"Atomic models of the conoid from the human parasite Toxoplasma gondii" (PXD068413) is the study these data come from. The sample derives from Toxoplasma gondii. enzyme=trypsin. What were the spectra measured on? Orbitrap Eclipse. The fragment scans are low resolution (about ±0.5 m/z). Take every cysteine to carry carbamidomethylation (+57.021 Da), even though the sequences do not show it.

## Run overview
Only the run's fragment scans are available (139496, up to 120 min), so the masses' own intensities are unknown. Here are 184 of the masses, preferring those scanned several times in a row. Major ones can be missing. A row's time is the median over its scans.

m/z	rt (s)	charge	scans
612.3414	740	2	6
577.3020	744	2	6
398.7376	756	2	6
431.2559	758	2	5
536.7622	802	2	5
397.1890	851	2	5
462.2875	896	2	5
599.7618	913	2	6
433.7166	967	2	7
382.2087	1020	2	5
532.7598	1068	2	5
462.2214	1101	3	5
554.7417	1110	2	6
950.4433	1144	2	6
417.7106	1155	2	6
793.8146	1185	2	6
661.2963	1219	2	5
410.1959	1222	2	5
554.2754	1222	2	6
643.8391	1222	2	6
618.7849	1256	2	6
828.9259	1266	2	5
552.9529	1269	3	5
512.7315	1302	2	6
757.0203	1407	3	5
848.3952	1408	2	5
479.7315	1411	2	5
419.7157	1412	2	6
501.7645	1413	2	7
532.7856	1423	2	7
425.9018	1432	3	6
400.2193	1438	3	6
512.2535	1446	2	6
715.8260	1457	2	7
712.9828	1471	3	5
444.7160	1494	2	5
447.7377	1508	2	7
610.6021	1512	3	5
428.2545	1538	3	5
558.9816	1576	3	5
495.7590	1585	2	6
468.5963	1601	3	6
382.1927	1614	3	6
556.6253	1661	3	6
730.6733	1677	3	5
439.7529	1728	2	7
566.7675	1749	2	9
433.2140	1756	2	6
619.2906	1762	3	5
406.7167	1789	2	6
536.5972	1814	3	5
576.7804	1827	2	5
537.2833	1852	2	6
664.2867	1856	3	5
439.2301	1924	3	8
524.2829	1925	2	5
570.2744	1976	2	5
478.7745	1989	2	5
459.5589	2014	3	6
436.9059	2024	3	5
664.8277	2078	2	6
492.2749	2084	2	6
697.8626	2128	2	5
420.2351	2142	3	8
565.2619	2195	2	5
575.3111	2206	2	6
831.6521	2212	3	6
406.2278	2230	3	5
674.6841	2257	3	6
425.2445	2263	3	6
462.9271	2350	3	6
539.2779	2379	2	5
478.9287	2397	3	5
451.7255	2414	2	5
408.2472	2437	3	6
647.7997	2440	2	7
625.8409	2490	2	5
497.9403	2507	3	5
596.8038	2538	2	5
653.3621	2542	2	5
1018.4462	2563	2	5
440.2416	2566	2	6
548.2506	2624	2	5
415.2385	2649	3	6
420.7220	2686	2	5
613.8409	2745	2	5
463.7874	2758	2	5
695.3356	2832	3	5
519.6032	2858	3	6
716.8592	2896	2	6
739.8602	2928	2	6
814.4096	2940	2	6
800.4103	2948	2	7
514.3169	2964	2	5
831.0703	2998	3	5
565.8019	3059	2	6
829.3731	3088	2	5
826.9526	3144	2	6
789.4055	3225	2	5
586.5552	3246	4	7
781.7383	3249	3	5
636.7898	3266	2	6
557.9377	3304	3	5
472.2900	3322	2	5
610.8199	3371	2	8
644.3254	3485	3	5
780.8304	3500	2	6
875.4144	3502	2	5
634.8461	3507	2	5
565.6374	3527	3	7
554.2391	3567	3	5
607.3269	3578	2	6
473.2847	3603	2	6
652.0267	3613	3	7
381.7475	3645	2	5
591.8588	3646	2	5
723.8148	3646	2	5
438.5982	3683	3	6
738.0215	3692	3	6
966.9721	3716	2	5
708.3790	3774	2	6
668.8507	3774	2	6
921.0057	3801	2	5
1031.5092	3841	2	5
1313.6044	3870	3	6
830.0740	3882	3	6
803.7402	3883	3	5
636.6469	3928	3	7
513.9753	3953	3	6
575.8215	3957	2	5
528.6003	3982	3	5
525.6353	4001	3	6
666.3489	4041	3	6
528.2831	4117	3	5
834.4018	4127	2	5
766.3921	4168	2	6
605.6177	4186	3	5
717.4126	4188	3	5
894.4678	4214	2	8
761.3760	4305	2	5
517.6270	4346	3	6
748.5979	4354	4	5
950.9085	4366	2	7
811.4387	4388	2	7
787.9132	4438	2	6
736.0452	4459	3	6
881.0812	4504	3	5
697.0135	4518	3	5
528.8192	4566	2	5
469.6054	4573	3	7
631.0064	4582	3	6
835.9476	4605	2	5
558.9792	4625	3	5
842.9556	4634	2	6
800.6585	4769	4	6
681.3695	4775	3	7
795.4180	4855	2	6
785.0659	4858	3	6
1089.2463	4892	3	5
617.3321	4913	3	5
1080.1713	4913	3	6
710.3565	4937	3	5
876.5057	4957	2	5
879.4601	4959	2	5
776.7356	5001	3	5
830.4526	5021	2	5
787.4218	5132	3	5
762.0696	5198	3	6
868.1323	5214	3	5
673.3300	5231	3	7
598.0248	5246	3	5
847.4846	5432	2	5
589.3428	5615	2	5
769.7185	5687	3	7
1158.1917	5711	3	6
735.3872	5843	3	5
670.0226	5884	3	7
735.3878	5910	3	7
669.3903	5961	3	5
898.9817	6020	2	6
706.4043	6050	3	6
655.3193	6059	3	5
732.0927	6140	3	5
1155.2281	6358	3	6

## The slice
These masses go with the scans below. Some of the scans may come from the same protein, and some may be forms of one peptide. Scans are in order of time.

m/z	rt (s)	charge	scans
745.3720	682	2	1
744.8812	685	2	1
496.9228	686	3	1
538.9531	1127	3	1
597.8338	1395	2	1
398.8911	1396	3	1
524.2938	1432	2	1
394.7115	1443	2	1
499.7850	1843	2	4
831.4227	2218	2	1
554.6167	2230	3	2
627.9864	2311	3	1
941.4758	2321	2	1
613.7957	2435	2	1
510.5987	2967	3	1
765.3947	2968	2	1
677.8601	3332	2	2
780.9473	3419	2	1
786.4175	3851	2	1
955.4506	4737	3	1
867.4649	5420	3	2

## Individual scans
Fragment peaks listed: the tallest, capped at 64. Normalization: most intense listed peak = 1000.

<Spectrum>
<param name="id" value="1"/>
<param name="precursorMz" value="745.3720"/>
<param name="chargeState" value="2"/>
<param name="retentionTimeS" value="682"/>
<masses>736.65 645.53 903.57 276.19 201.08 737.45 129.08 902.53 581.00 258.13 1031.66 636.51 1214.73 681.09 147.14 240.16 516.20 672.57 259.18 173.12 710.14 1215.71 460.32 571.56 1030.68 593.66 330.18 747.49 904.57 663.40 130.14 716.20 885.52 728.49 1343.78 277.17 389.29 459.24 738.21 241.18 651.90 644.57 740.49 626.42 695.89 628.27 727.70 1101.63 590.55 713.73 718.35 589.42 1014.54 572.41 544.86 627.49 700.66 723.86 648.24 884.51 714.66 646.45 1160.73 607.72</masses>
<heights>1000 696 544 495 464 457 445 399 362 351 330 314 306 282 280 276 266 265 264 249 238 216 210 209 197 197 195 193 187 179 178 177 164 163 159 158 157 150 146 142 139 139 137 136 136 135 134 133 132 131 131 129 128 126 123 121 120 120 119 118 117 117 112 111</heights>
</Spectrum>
Peak labels:
ion	m/z
precursor-H2O++	736.65
y11++	645.53
y8	903.57
y2	276.19
b2	201.08
y1-H2O	129.08
y10++	581.00
y9	1031.66
y11-H2O++	636.51
b11	1214.73
y1	147.14
b12++	672.57
a2	173.12
y12++	710.14
b11 M+1	1215.71
y4	460.32
b3	330.18
y8 M+1	904.57
y8-H2O	885.52
b12	1343.78
y3	389.29
b4	459.24
b6-H2O	626.42
b10	1101.63
y6	718.35
y5	589.42
b8-NH3	884.51
y10	1160.73
Best candidate: AEEEKGKQ(deam)EAIEK
Match probability: 0.98
Protein: Putative trichohyalin (TGRH88_029430, A0A7J6K9S8)

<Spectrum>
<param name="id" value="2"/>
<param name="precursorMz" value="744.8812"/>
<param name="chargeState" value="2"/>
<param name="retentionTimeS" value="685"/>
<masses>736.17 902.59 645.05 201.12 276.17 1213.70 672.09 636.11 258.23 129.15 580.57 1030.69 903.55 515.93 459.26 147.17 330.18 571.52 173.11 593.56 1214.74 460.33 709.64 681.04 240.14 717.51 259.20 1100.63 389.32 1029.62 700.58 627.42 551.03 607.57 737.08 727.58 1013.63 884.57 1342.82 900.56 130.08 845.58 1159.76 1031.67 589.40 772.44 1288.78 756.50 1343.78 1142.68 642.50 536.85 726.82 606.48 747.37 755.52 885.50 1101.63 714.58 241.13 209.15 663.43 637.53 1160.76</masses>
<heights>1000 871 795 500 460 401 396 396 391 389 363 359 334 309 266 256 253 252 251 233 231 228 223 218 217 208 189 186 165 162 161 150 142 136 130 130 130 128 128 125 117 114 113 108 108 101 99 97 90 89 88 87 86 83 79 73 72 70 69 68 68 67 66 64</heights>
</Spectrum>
Compared with scan 1, the neutral mass is about 0.98 Da lighter. Shared peaks include scan 1's b12++, y1, y2, y3, y4, y5, y10++ and y11++.
Peak labels:
ion	m/z
precursor-H2O++	736.17
y8	902.59
y11++	645.05
b2	201.12
y2	276.17
b11	1213.70
b12++	672.09
y2-H2O	258.23
y1-H2O	129.15
y10++	580.57
y9	1030.69
y8 M+1	903.55
y9++	515.93
b4	459.26
y1	147.17
b3	330.18
a2	173.11
b11 M+1	1214.74
y4	460.33
y12++	709.64
y6	717.51
b10	1100.63
y3	389.32
b9	1029.62
b10++	551.03
b11++	607.57
y9-NH3	1013.63
y8-H2O	884.57
b12	1342.82
b8	900.56
y7	845.58
y10	1159.76
y9 M+1	1031.67
y5	589.40
b7	772.44
y11	1288.78
b12 M+1	1343.78
y10-NH3	1142.68
b7-NH3	755.52
b10 M+1	1101.63
y10 M+1	1160.76
Best candidate: AEEEKGKQEAIEK
Match probability: 0.99
Protein: Putative trichohyalin (TGRH88_029430, A0A7J6K9S8)

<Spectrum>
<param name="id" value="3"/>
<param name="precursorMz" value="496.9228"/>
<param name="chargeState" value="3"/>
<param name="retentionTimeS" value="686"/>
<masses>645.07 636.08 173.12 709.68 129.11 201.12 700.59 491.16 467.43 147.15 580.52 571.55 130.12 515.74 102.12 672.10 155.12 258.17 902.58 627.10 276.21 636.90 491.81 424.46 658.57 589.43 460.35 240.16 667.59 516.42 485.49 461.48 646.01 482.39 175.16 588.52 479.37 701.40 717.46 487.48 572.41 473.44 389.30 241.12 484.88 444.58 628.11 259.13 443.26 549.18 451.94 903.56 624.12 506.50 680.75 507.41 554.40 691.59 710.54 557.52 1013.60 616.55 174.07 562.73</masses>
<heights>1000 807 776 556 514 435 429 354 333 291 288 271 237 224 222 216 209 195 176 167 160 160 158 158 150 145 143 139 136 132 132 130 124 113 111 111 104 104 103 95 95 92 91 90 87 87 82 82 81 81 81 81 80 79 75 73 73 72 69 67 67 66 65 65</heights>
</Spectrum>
Same neutral mass as scan 2, in a different charge state and at about the same time. The peaks in common include scan 2's y3, y4, y5, y6, y8, y10++, y11++ and y12++.
Peak labels:
ion	m/z
y11++	645.07
y11-H2O++	636.08
a2	173.12
y12++	709.68
y1-H2O	129.11
b2	201.12
y12-H2O++	700.59
precursor-H2O+++	491.16
y1	147.15
y10++	580.52
y9++ or b9++	515.74
b12++	672.10
y2-H2O or b7+++	258.17
y8	902.58
y2	276.21
y5	589.43
y4	460.35
y6	717.46
y12+++	473.44
y3	389.30
y8++	451.94
y8 M+1	903.56
b9-H2O++	506.50
y9-NH3	1013.60
Best candidate: AEEEKGKQEAIEK
Match probability: 0.99
Protein: Putative trichohyalin (TGRH88_029430, A0A7J6K9S8)

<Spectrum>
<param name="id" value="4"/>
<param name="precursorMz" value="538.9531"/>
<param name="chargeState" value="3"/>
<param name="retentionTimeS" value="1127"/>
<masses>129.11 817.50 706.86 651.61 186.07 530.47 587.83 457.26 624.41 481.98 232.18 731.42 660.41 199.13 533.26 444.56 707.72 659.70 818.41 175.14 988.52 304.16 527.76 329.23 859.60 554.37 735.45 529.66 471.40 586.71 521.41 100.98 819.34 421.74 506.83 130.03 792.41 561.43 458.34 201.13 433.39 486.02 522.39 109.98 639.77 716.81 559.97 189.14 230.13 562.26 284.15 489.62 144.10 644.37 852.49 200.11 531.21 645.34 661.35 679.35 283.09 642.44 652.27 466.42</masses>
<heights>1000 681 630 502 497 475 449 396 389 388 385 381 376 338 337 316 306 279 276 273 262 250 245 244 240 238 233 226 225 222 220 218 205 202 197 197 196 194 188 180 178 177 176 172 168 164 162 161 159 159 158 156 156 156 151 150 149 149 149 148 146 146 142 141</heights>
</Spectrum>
Peak labels:
ion	m/z
y11++	651.61
b2	186.07
y6	731.42
y5	660.41
precursor-H2O+++	533.26
y1	175.14
y8	988.52
y2	304.16
b10++	527.76
y7	859.60
y10++	586.71
y4	561.43
y5 M+1	661.35
y11-H2O++ or y5-H2O	642.44
Best candidate: GKQEAIEQAVKEER
Match probability: 0.99
Protein: Putative trichohyalin (TGRH88_029430, A0A7J6K9S8)

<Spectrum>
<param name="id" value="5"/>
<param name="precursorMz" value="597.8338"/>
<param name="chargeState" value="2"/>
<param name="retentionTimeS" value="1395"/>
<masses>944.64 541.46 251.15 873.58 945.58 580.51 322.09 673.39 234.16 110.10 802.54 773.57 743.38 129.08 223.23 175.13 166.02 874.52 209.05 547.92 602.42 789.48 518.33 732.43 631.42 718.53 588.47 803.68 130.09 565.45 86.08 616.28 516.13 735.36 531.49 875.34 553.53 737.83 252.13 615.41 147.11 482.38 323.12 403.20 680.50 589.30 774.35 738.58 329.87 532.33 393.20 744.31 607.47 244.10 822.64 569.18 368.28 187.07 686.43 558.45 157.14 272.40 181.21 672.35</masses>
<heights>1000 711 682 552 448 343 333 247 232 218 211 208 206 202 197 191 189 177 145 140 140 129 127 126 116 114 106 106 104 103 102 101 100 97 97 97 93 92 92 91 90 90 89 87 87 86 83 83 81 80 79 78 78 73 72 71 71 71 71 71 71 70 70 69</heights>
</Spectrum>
Peak labels:
ion	m/z
y10	944.64
y11++	541.46
b2	251.15
y9	873.58
y10 M+1	945.58
b3	322.09
y7	673.39
imm. H	110.10
y8	802.54
a2	223.23
y1	175.13
y9 M+1	874.52
y6	602.42
y8 M+1	803.68
y5	531.49
b4	393.20
y1-H2O	157.14
Best candidate: LHAAEAALAATR
Match probability: 0.99
Protein: Putative trichohyalin (TGRH88_029430, A0A7J6K9S8)

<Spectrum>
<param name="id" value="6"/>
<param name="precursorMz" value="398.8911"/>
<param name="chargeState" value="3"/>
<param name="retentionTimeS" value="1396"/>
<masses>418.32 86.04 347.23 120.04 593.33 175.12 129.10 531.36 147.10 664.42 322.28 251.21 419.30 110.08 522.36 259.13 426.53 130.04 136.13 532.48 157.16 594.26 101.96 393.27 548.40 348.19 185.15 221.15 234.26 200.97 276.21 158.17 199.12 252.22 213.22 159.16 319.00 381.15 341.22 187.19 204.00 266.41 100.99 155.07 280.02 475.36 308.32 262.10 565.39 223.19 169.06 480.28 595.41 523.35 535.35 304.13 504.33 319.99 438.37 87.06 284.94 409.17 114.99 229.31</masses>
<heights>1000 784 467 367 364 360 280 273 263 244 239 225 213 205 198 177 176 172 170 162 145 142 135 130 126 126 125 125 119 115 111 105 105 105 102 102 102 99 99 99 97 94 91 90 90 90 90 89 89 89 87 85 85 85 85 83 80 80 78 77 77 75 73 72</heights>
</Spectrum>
The same neutral mass as scan 5, at another charge and at about the same time. Shared peaks include that scan's b2, b3, y1 and y5.
Peak labels:
ion	m/z
y4	418.32
imm. L/I	86.04
y3	347.23
b6	593.33
y1	175.12
y5	531.36
b7	664.42
b3	322.28
b2	251.21
y4 M+1	419.30
imm. H	110.08
b5	522.36
y1-H2O	157.16
b6 M+1	594.26
y2	276.21
a2	223.19
b5 M+1	523.35
b5-H2O	504.33
Best candidate: LHAAEAALAATR
Match probability: 0.99
Protein: Putative trichohyalin (TGRH88_029430, A0A7J6K9S8)

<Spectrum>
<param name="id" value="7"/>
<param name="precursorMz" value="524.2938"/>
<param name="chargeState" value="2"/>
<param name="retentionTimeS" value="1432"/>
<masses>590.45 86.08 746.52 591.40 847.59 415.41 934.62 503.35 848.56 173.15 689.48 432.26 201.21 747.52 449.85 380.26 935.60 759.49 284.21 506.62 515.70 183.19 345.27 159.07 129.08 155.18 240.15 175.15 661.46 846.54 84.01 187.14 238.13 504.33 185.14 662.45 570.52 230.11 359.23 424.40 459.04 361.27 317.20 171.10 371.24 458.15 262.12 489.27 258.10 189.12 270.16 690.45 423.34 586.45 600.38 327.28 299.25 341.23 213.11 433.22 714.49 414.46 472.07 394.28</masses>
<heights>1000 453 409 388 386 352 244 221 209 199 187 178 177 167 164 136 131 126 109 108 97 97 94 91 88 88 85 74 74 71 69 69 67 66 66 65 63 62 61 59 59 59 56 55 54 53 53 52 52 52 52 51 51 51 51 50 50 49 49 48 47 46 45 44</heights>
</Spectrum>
Peak labels:
ion	m/z
y6	590.45
y8	746.52
y6 M+1	591.40
y9	847.59
y9-H2O++ or y4-NH3	415.41
y10	934.62
y5	503.35
y9 M+1	848.56
a2	173.15
y7	689.48
y4	432.26
b2	201.21
y8 M+1	747.52
y10 M+1	935.60
b3-H2O	284.21
precursor-H2O++	515.70
b2-H2O	183.19
y7++	345.27
y1	175.15
y5 M+1	504.33
b4	359.23
y9++	424.40
y3	361.27
y2	262.12
y7 M+1	690.45
b4-H2O	341.23
y4 M+1	433.22
Best candidate: LSTGVSAAVSR
Match probability: 0.99
Protein: Uncharacterized protein (TGME49_273310, A0A125YTC4)

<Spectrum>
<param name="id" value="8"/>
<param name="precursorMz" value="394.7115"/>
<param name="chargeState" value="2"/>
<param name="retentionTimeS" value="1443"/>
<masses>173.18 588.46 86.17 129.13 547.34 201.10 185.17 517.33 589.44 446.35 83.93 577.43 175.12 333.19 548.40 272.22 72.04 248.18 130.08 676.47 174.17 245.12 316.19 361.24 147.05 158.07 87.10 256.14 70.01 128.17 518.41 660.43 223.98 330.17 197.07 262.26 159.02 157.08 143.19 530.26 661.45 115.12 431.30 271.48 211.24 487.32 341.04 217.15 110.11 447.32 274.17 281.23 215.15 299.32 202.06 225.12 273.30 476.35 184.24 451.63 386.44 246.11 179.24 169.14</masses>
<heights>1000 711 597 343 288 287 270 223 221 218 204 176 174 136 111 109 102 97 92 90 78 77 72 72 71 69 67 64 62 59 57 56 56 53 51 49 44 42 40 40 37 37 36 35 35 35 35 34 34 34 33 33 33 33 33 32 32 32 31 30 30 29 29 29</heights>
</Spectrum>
Peak labels:
ion	m/z
a2	173.18
y6	588.46
y1-H2O	129.13
b2	201.10
y5	517.33
y6 M+1	589.44
y4	446.35
b3	272.22
imm. V	72.04
y5 M+1	518.41
y4 M+1	447.32
Best candidate: EAAAAVEK
Match probability: 0.40
Also possible: something unlisted (0.60)
Protein: Putative trichohyalin (TGRH88_029430, A0A7J6K9S8), if the peptide is right

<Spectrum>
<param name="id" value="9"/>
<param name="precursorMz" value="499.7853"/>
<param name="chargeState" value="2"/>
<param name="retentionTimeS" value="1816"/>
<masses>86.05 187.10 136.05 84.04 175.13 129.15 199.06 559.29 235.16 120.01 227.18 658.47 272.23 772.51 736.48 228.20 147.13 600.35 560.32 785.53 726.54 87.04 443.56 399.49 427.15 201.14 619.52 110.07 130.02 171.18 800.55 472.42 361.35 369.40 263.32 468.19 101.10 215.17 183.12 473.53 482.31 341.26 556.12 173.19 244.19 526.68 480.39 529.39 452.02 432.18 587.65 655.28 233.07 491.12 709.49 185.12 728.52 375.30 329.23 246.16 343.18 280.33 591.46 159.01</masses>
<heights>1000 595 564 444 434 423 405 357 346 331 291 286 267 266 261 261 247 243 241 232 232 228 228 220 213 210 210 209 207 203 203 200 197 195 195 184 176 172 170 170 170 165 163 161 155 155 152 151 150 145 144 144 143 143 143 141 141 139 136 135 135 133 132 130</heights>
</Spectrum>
Peak labels:
ion	m/z
y1	175.13
b2	199.06
b7-NH3	736.48
y5	600.35
a2	171.18
y7	800.55
y4	472.42
precursor-H2O++	491.12
y2	246.16
y3	343.18
Best candidate: VVEAKEPAR
Match probability: 0.85
Also possible: something unlisted (0.15)
Protein: Uncharacterized protein (TGME49_273310, A0A125YTC4)

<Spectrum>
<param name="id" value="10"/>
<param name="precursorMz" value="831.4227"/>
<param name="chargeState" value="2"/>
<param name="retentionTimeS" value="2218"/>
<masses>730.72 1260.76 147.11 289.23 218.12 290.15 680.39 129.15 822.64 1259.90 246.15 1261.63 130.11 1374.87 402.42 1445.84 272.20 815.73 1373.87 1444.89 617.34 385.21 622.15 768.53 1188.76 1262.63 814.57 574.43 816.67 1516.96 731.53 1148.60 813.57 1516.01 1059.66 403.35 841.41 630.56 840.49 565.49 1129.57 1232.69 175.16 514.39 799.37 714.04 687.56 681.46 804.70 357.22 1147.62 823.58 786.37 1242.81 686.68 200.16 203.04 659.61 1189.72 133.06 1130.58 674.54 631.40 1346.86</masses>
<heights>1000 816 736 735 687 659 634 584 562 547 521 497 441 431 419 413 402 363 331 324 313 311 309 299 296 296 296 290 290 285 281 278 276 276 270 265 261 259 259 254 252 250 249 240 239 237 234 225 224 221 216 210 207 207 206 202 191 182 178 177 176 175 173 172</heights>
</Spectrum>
Peak labels:
ion	m/z
y14++	730.72
b12	1260.76
y1	147.11
y3	289.23
y2	218.12
y1-H2O	129.15
precursor-H2O++	822.64
y12	1259.90
b12 M+1	1261.63
y4	402.42
b3-H2O	272.20
y8	815.73
b13	1373.87
b14	1444.89
b4-H2O	385.21
y11	1188.76
b11++	574.43
b15 M+1	1516.96
b15	1516.01
y10	1059.66
y12++	630.56
b11-H2O	1129.57
a12	1232.69
a2	175.16
b11	1147.62
y12-NH3 or b12-H2O	1242.81
y2-H2O	200.16
b2	203.04
y7	659.61
y11 M+1	1189.72
Best candidate: SDSIAEEDRGSILAAK
Match probability: 0.99
Protein: Uncharacterized protein (TGME49_273310, A0A125YTC4)

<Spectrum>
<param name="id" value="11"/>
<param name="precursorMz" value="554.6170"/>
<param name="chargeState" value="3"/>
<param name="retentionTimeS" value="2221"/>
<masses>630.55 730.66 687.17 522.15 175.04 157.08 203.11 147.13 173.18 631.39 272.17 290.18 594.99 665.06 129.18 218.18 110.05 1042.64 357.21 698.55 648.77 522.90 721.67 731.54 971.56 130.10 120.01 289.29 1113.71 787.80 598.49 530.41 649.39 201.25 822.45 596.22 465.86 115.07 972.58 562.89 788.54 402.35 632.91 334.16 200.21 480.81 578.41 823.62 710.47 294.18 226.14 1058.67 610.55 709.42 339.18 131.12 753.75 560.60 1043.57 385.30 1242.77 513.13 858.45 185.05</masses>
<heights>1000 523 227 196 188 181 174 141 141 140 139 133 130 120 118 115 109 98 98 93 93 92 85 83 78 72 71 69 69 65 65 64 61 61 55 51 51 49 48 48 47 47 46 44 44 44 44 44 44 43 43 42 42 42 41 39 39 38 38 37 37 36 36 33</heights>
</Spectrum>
The same neutral mass as scan 10, in a different charge state and at about the same time. Recurring here: scan 10's b2, y1, y2, y3, y4, y12++ and y14++.
Peak labels:
ion	m/z
y12++	630.55
y14++	730.66
y13++ or b13++	687.17
a2	175.04
b2	203.11
y1	147.13
b3-H2O or y3-NH3	272.17
b3	290.18
y11++	594.99
y1-H2O	129.18
y2	218.18
y2++	110.05
y10-NH3 or b10-H2O	1042.64
y14-H2O++	721.67
y3	289.29
y10++	530.41
y2-NH3	201.25
y9++	465.86
y4	402.35
y2-H2O	200.21
b2-H2O	185.05
Best candidate: SDSIAEEDRGSILAAK
Match probability: 0.99
Protein: Uncharacterized protein (TGME49_273310, A0A125YTC4)

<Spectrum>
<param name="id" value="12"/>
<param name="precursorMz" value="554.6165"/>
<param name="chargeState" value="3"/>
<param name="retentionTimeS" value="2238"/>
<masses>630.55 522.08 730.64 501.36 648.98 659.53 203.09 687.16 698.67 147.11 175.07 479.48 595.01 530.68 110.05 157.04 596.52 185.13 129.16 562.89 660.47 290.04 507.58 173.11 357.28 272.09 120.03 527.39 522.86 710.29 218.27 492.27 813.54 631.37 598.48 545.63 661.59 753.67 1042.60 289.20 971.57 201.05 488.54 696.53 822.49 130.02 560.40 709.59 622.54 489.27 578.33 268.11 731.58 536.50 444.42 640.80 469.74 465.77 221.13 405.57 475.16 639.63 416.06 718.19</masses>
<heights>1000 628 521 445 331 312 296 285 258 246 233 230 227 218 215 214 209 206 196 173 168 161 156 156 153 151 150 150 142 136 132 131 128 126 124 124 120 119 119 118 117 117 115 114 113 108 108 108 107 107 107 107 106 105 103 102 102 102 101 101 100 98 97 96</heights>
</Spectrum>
The same precursor as scan 11 and at about the same time. Recurring here: that scan's b3, y1, y2, y3, y9++, y11++, y12++ and y14++.
Peak labels:
ion	m/z
y12++	630.55
y14++	730.64
y7	659.53
b2	203.09
y13++ or b13++	687.16
y1	147.11
a2	175.07
y11++	595.01
b10++ or y10++	530.68
b2-H2O	185.13
y7 M+1	660.47
b3	290.04
b3-H2O or y3-NH3	272.09
y2	218.27
y3	289.20
y9++	465.77
Best candidate: SDSIAEEDRGSILAAK
Match probability: 0.99
Protein: Uncharacterized protein (TGME49_273310, A0A125YTC4)

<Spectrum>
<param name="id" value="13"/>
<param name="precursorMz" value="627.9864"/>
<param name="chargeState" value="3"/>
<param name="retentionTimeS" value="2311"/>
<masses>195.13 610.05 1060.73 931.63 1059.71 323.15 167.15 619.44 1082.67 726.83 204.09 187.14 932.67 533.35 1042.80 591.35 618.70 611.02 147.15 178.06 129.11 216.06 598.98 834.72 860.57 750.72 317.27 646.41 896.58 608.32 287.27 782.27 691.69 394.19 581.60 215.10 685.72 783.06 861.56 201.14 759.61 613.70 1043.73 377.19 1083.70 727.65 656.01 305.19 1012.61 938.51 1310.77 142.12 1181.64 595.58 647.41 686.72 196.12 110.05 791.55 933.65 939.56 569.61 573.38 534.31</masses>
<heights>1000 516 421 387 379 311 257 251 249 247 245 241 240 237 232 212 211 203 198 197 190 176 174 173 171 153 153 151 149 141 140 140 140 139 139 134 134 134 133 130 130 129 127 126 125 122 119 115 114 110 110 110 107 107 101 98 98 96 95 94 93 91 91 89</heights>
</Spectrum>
Peak labels:
ion	m/z
y9	1082.67
y13++	726.83
a2	187.14
y10++	591.35
y1	147.15
y1-H2O	129.11
y15++	834.72
y7	896.58
y12++	691.69
b2	215.10
y3	377.19
y9 M+1	1083.70
y11++	656.01
y11	1310.77
y10	1181.64
Best candidate: LTSQAAEVADYKEVTEK
Match probability: 0.99
Protein: Putative trichohyalin (TGRH88_029430, A0A7J6K9S8)

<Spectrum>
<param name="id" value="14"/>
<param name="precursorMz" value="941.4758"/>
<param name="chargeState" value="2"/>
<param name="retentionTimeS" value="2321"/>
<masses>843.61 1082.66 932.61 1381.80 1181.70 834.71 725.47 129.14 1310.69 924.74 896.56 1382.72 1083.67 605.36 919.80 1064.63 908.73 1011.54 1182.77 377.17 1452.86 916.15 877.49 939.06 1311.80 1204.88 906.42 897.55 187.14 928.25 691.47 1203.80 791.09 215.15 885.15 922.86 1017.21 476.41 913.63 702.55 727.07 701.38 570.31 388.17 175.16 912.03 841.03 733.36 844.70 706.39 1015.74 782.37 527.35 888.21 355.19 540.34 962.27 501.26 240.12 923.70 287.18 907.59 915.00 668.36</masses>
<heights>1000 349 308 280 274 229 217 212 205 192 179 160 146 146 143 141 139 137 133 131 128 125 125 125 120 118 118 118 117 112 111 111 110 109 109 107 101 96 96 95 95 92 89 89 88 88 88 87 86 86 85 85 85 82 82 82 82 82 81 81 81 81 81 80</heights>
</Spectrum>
Same neutral mass as scan 13, in a different charge state and at about the same time. Recurring here: scan 13's y3, y7, y9, y10, y11, y12++, y13++ and y15++.
Peak labels:
ion	m/z
a9	843.61
y9	1082.66
precursor-H2O++	932.61
y12	1381.80
y10	1181.70
y15++	834.71
y1-H2O	129.14
y11	1310.69
y7	896.56
y12 M+1	1382.72
y9 M+1	1083.67
y5	605.36
y9-H2O	1064.63
y8	1011.54
y10 M+1	1182.77
y3	377.17
y13	1452.86
y11 M+1	1311.80
y7 M+1	897.55
a2	187.14
y12++	691.47
y14++	791.09
b2	215.15
y16++	885.15
y4	476.41
y13++	727.07
b7	701.38
y6	733.36
b5	501.26
Best candidate: LTSQAAEVADYKEVTEK
Match probability: 0.99
Protein: Putative trichohyalin (TGRH88_029430, A0A7J6K9S8)

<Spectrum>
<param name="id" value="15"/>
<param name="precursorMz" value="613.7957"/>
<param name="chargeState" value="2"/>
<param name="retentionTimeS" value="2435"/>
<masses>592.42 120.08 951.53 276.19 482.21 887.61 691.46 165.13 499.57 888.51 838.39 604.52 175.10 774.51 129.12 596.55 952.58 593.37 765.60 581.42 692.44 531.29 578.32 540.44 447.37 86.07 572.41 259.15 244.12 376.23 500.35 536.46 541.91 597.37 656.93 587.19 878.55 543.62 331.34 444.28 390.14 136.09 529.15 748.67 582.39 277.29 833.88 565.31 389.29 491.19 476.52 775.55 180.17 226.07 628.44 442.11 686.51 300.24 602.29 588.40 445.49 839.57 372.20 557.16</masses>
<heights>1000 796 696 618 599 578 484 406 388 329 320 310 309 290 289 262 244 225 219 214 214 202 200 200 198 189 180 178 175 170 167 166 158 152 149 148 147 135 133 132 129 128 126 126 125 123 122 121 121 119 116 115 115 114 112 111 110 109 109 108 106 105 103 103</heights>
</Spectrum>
Peak labels:
ion	m/z
y5	592.42
y8	951.53
b2	276.19
y6	691.46
y7	838.39
precursor-H2O++	604.52
y1	175.10
y8 M+1	952.58
y5 M+1	593.37
y6 M+1	692.44
y9++	540.44
imm. L/I	86.07
b2-NH3	259.15
y2-H2O	244.12
y3	376.23
b4	536.46
b3	389.29
y4	491.19
y8++	476.52
y7 M+1	839.57
b3-NH3	372.20
Best candidate: FQLM(ox)VTDNSR
Match probability: 0.99
Protein: Uncharacterized protein (TGME49_273310, A0A125YTC4)

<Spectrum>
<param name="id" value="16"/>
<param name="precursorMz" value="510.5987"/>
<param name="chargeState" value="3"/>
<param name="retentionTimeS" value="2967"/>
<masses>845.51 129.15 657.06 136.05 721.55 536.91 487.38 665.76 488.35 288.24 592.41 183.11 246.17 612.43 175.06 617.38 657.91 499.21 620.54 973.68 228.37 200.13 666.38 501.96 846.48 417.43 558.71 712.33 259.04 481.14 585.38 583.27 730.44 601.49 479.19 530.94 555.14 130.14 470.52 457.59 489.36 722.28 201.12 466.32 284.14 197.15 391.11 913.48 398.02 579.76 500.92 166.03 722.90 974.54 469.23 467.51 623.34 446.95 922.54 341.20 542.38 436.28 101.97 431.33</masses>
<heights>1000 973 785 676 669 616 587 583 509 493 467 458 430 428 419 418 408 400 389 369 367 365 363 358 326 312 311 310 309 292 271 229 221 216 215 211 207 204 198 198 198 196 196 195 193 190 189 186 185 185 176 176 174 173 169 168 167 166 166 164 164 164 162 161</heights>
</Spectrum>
Peak labels:
ion	m/z
y7	845.51
y9++	536.91
y8++	487.38
y11++	665.76
y4	488.35
y2	288.24
b2-NH3	183.11
y1	175.06
y5	617.38
y8	973.68
b2	200.13
y7 M+1	846.48
y3	417.43
y6	730.44
y10++	601.49
b8++	457.59
y4 M+1	489.36
b8	913.48
y8 M+1	974.54
Best candidate: AQEEVKDLEAELR
Match probability: 0.99
Protein: Putative trichohyalin (TGRH88_029430, A0A7J6K9S8)

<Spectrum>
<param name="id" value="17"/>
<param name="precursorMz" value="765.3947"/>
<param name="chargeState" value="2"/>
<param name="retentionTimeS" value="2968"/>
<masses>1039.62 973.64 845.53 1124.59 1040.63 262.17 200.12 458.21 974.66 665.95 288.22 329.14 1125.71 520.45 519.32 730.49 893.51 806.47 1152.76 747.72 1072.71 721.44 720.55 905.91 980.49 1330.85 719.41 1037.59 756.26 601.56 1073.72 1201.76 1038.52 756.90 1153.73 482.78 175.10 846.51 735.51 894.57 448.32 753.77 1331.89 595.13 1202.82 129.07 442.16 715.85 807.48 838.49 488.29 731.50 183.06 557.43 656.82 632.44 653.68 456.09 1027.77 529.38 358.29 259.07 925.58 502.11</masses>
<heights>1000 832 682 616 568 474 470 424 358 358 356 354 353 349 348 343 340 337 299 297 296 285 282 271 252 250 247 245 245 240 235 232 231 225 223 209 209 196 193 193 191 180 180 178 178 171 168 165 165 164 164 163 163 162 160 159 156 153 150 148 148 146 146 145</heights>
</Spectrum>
The same neutral mass as scan 16, in a different charge state and at about the same time. The peaks in common include that scan's y1, y2, y4, y6, y7, y8, y10++ and y11++.
Peak labels:
ion	m/z
y8	973.64
y7	845.53
b2	200.12
b4	458.21
y8 M+1	974.66
y11++	665.95
y2	288.22
b3	329.14
y6	730.49
y9	1072.71
y11	1330.85
precursor-H2O++	756.26
y10++	601.56
y9 M+1	1073.72
y10	1201.76
y1	175.10
y7 M+1	846.51
y11 M+1	1331.89
y10 M+1	1202.82
y4	488.29
y6 M+1	731.50
b2-NH3	183.06
b5 or b10++	557.43
a5	529.38
Best candidate: AQEEVKDLEAELR
Match probability: 0.99
Protein: Putative trichohyalin (TGRH88_029430, A0A7J6K9S8)

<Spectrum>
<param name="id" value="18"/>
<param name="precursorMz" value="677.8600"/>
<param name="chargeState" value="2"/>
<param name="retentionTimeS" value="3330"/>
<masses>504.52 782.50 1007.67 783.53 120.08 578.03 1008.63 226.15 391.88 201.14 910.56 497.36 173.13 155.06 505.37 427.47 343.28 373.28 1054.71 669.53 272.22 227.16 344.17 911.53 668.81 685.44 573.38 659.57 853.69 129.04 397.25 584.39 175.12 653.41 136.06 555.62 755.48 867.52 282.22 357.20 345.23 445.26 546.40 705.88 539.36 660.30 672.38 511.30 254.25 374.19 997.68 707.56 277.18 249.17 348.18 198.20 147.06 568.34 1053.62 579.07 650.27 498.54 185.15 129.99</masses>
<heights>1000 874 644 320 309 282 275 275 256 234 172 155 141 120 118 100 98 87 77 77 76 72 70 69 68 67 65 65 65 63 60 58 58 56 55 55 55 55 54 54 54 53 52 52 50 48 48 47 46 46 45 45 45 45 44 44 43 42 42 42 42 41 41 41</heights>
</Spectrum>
Peak labels:
ion	m/z
y11++	504.52
y8	782.50
y11	1007.67
y8 M+1	783.53
imm. F	120.08
y12++	578.03
y11 M+1	1008.63
y8++	391.88
b2	201.14
y10	910.56
y5	497.36
a2	173.13
y9++	427.47
y3	343.28
y2	272.22
y10 M+1	911.53
y7	685.44
b6	573.38
y6	584.39
y1	175.12
b4	445.26
y2-H2O	254.25
b3	348.18
y5 M+1	498.54
Best candidate: SLFPGAPTSPGAPR
Match probability: 0.99
Protein: Uncharacterized protein (TGME49_273310, A0A125YTC4)

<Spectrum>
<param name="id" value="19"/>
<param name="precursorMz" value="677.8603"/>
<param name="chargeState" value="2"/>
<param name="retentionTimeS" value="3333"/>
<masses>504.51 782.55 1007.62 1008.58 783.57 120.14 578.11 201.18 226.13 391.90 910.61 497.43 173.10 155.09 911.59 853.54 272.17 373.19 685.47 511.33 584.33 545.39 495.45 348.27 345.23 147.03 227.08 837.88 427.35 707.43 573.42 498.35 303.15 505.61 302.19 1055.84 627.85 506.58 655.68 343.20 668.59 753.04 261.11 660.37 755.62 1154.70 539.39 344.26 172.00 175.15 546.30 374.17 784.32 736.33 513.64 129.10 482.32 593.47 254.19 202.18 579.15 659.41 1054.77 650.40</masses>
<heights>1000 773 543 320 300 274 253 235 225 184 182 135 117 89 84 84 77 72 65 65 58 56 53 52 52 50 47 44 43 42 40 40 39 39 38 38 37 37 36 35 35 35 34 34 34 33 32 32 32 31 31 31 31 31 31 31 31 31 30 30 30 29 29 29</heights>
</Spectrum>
The same precursor as scan 18 and at about the same time. Recurring here: scan 18's y6, y7, y8, y8++, y10, y11, y11++ and y12++.
Peak labels:
ion	m/z
y11++	504.51
y8	782.55
y11	1007.62
y11 M+1	1008.58
y8 M+1	783.57
imm. F	120.14
y12++	578.11
b2	201.18
y8++	391.90
y10	910.61
y5	497.43
a2	173.10
y10 M+1	911.59
y9	853.54
y2	272.17
y7	685.47
y6	584.33
a6	545.39
b3	348.27
b6	573.42
y5 M+1	498.35
y12	1154.70
y1	175.15
y2-H2O	254.19
Best candidate: SLFPGAPTSPGAPR
Match probability: 0.99
Protein: Uncharacterized protein (TGME49_273310, A0A125YTC4)

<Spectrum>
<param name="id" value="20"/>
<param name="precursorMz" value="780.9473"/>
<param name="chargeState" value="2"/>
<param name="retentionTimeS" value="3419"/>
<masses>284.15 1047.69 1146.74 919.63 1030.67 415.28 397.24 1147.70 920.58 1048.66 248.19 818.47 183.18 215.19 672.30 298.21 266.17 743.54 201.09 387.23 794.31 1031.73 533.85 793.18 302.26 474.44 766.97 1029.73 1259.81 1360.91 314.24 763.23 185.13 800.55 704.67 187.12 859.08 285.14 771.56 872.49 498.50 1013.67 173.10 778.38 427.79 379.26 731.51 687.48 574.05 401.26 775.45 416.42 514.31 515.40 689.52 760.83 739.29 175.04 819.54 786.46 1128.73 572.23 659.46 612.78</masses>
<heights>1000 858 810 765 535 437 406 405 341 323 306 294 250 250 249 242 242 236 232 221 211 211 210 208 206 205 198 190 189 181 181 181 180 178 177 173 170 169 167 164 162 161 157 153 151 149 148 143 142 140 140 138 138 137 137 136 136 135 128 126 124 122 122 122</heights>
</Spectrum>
Peak labels:
ion	m/z
b3-H2O	284.15
y9	1047.69
y10	1146.74
y8	919.63
y9-NH3	1030.67
b4	415.28
b4-H2O	397.24
y10 M+1	1147.70
y8 M+1	920.58
y9 M+1	1048.66
y2	248.19
y7	818.47
b2-H2O	183.18
b7	743.54
b2	201.09
y9-NH3 M+1	1031.73
b3	302.26
y4	474.44
y11	1259.81
y12	1360.91
y7-H2O	800.55
y13++	731.51
y6-NH3	687.48
y10++	574.05
b4 M+1	416.42
b5	514.31
y7 M+1	819.54
y10-H2O	1128.73
Best candidate: VTTLVQTNTELITK
Match probability: 0.99
Protein: Putative trichohyalin (TGRH88_029430, A0A7J6K9S8)

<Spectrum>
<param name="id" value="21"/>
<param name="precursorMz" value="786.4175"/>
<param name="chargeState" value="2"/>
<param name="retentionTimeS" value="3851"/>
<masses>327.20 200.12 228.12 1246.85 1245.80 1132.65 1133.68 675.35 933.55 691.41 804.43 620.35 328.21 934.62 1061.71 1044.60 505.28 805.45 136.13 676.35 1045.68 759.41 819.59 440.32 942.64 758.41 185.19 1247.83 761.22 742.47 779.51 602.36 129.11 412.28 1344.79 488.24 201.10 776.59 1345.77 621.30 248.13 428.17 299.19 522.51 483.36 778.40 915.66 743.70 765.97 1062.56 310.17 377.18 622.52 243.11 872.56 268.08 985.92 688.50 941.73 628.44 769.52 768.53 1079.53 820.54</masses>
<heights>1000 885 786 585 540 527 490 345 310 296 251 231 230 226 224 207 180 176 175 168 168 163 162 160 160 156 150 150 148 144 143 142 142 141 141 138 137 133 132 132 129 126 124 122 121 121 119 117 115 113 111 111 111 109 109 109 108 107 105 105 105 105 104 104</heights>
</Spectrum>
Peak labels:
ion	m/z
b3	327.20
a2	200.12
b2	228.12
y11	1245.80
y10	1132.65
y8	933.55
y6	691.41
y7	804.43
y5	620.35
y9	1061.71
y4	505.28
b4	440.32
y5-H2O	602.36
y1-H2O	129.11
a4	412.28
y12	1344.79
y4-NH3	488.24
y12 M+1	1345.77
y2	248.13
a3	299.19
a5	483.36
y9 M+1	1062.56
b3-NH3	310.17
y3	377.18
b7	768.53
Best candidate: NLVLAQELADQETK
Match probability: 0.99
Protein: Putative trichohyalin (TGRH88_029430, A0A7J6K9S8)

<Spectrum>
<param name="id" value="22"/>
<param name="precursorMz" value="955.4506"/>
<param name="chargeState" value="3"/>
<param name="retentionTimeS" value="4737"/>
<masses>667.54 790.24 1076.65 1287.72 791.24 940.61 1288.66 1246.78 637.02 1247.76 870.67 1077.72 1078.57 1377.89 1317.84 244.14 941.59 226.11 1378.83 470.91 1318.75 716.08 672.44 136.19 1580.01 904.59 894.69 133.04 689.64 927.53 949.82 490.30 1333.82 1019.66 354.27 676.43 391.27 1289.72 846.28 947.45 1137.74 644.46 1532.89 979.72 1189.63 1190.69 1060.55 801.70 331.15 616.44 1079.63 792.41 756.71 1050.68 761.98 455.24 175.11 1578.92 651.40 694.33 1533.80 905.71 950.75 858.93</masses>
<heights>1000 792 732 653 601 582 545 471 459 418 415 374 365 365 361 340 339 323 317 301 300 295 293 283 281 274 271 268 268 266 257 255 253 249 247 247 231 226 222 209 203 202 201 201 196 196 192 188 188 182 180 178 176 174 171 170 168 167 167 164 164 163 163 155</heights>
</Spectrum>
Peak labels:
ion	m/z
y10	1076.65
y12	1246.78
y12 M+1	1247.76
y10 M+1	1077.72
y13 or y26++	1317.84
b14-H2O++	716.08
y8	904.59
precursor-H2O+++	949.82
y9	1019.66
y6	676.43
y11 or b11	1189.63
b10 or y21++	1060.55
b6	616.44
y1	175.11
y8 M+1	905.71
Best candidate: ETGDRGEGEEETASVAGLGDLDTLSLSR
Match probability: 0.90
Protein: Putative trichohyalin (TGRH88_029430, A0A7J6K9S8)

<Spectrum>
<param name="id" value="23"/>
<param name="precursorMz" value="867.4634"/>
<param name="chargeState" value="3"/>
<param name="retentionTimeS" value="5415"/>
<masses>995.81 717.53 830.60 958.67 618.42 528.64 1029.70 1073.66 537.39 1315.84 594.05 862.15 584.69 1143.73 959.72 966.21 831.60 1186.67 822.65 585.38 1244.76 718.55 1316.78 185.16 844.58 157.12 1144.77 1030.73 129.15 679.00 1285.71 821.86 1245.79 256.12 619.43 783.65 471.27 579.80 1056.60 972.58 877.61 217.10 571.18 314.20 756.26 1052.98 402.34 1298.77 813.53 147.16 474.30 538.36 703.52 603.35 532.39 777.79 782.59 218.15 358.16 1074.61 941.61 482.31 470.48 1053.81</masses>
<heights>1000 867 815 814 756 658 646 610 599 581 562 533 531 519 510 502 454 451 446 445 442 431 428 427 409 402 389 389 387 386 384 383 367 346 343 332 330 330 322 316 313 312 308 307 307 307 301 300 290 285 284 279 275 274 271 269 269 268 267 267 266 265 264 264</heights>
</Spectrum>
Peak labels:
ion	m/z
y7	717.53
y8	830.60
y9	958.67
y6	618.42
y10	1029.70
b9	1073.66
b9++	537.39
y13	1315.84
b10++	594.05
y11	1143.73
y9 M+1	959.72
y8 M+1	831.60
b10	1186.67
y12	1244.76
y7 M+1	718.55
y13 M+1	1316.78
b7	844.58
y11 M+1	1144.77
y10 M+1	1030.73
b12++	679.00
b11	1285.71
y12 M+1	1245.79
y6 M+1	619.43
b8	972.58
b2	217.10
y4	402.34
y13-NH3	1298.77
y1	147.16
b4	474.30
a6	703.52
b5	603.35
b14-H2O++	777.79
b9 M+1	1074.61
y9-NH3	941.61
Best candidate: SEQEEKLQTLVATNAQLVSELAAK
Match probability: 0.99
Protein: Putative trichohyalin (TGRH88_029430, A0A7J6K9S8)

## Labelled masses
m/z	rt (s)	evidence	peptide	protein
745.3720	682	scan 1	AEEEKGKQ(deam)EAIEK	Putative trichohyalin (A0A7J6K9S8)
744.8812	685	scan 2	AEEEKGKQEAIEK	Putative trichohyalin (A0A7J6K9S8)
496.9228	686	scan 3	AEEEKGKQEAIEK	Putative trichohyalin (A0A7J6K9S8)
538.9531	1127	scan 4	GKQEAIEQAVKEER	Putative trichohyalin (A0A7J6K9S8)
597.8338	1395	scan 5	LHAAEAALAATR	Putative trichohyalin (A0A7J6K9S8)
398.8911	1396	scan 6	LHAAEAALAATR	Putative trichohyalin (A0A7J6K9S8)
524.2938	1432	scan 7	LSTGVSAAVSR	Uncharacterized protein (A0A125YTC4)
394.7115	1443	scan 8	EAAAAVEK (only a guess)	Putative trichohyalin (A0A7J6K9S8), if the peptide is right
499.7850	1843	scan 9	VVEAKEPAR	Uncharacterized protein (A0A125YTC4)
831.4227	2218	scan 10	SDSIAEEDRGSILAAK	Uncharacterized protein (A0A125YTC4)
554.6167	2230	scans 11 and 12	SDSIAEEDRGSILAAK	Uncharacterized protein (A0A125YTC4)
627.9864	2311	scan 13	LTSQAAEVADYKEVTEK	Putative trichohyalin (A0A7J6K9S8)
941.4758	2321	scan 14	LTSQAAEVADYKEVTEK	Putative trichohyalin (A0A7J6K9S8)
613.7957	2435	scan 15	FQLM(ox)VTDNSR	Uncharacterized protein (A0A125YTC4)
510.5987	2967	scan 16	AQEEVKDLEAELR	Putative trichohyalin (A0A7J6K9S8)
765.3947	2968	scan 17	AQEEVKDLEAELR	Putative trichohyalin (A0A7J6K9S8)
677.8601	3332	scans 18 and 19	SLFPGAPTSPGAPR	Uncharacterized protein (A0A125YTC4)
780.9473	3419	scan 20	VTTLVQTNTELITK	Putative trichohyalin (A0A7J6K9S8)
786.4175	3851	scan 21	NLVLAQELADQETK	Putative trichohyalin (A0A7J6K9S8)
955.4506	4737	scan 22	ETGDRGEGEEETASVAGLGDLDTLSLSR	Putative trichohyalin (A0A7J6K9S8)
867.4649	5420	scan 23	SEQEEKLQTLVATNAQLVSELAAK	Putative trichohyalin (A0A7J6K9S8)

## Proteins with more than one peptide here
- Scans 1, 2, 3, 4, 5, 6, 13, 14, 16, 17, 20, 21, 22 and 23: 9 peptides of Putative trichohyalin (TGRH88_029430, A0A7J6K9S8). These scans cover residues 28-55, 313-325, 450-463, 723-739, 775-787, 909-922, 930-941, 986-999 and 1029-1052 of its 1710 residues. Scan 8 may belong here too.
- Scans 7, 9, 10, 11, 12, 15, 18 and 19: 5 peptides of Uncharacterized protein (TGME49_273310, A0A125YTC4). These scans cover residues 7-20, 44-52, 54-80 and 113-122 of its 144 residues.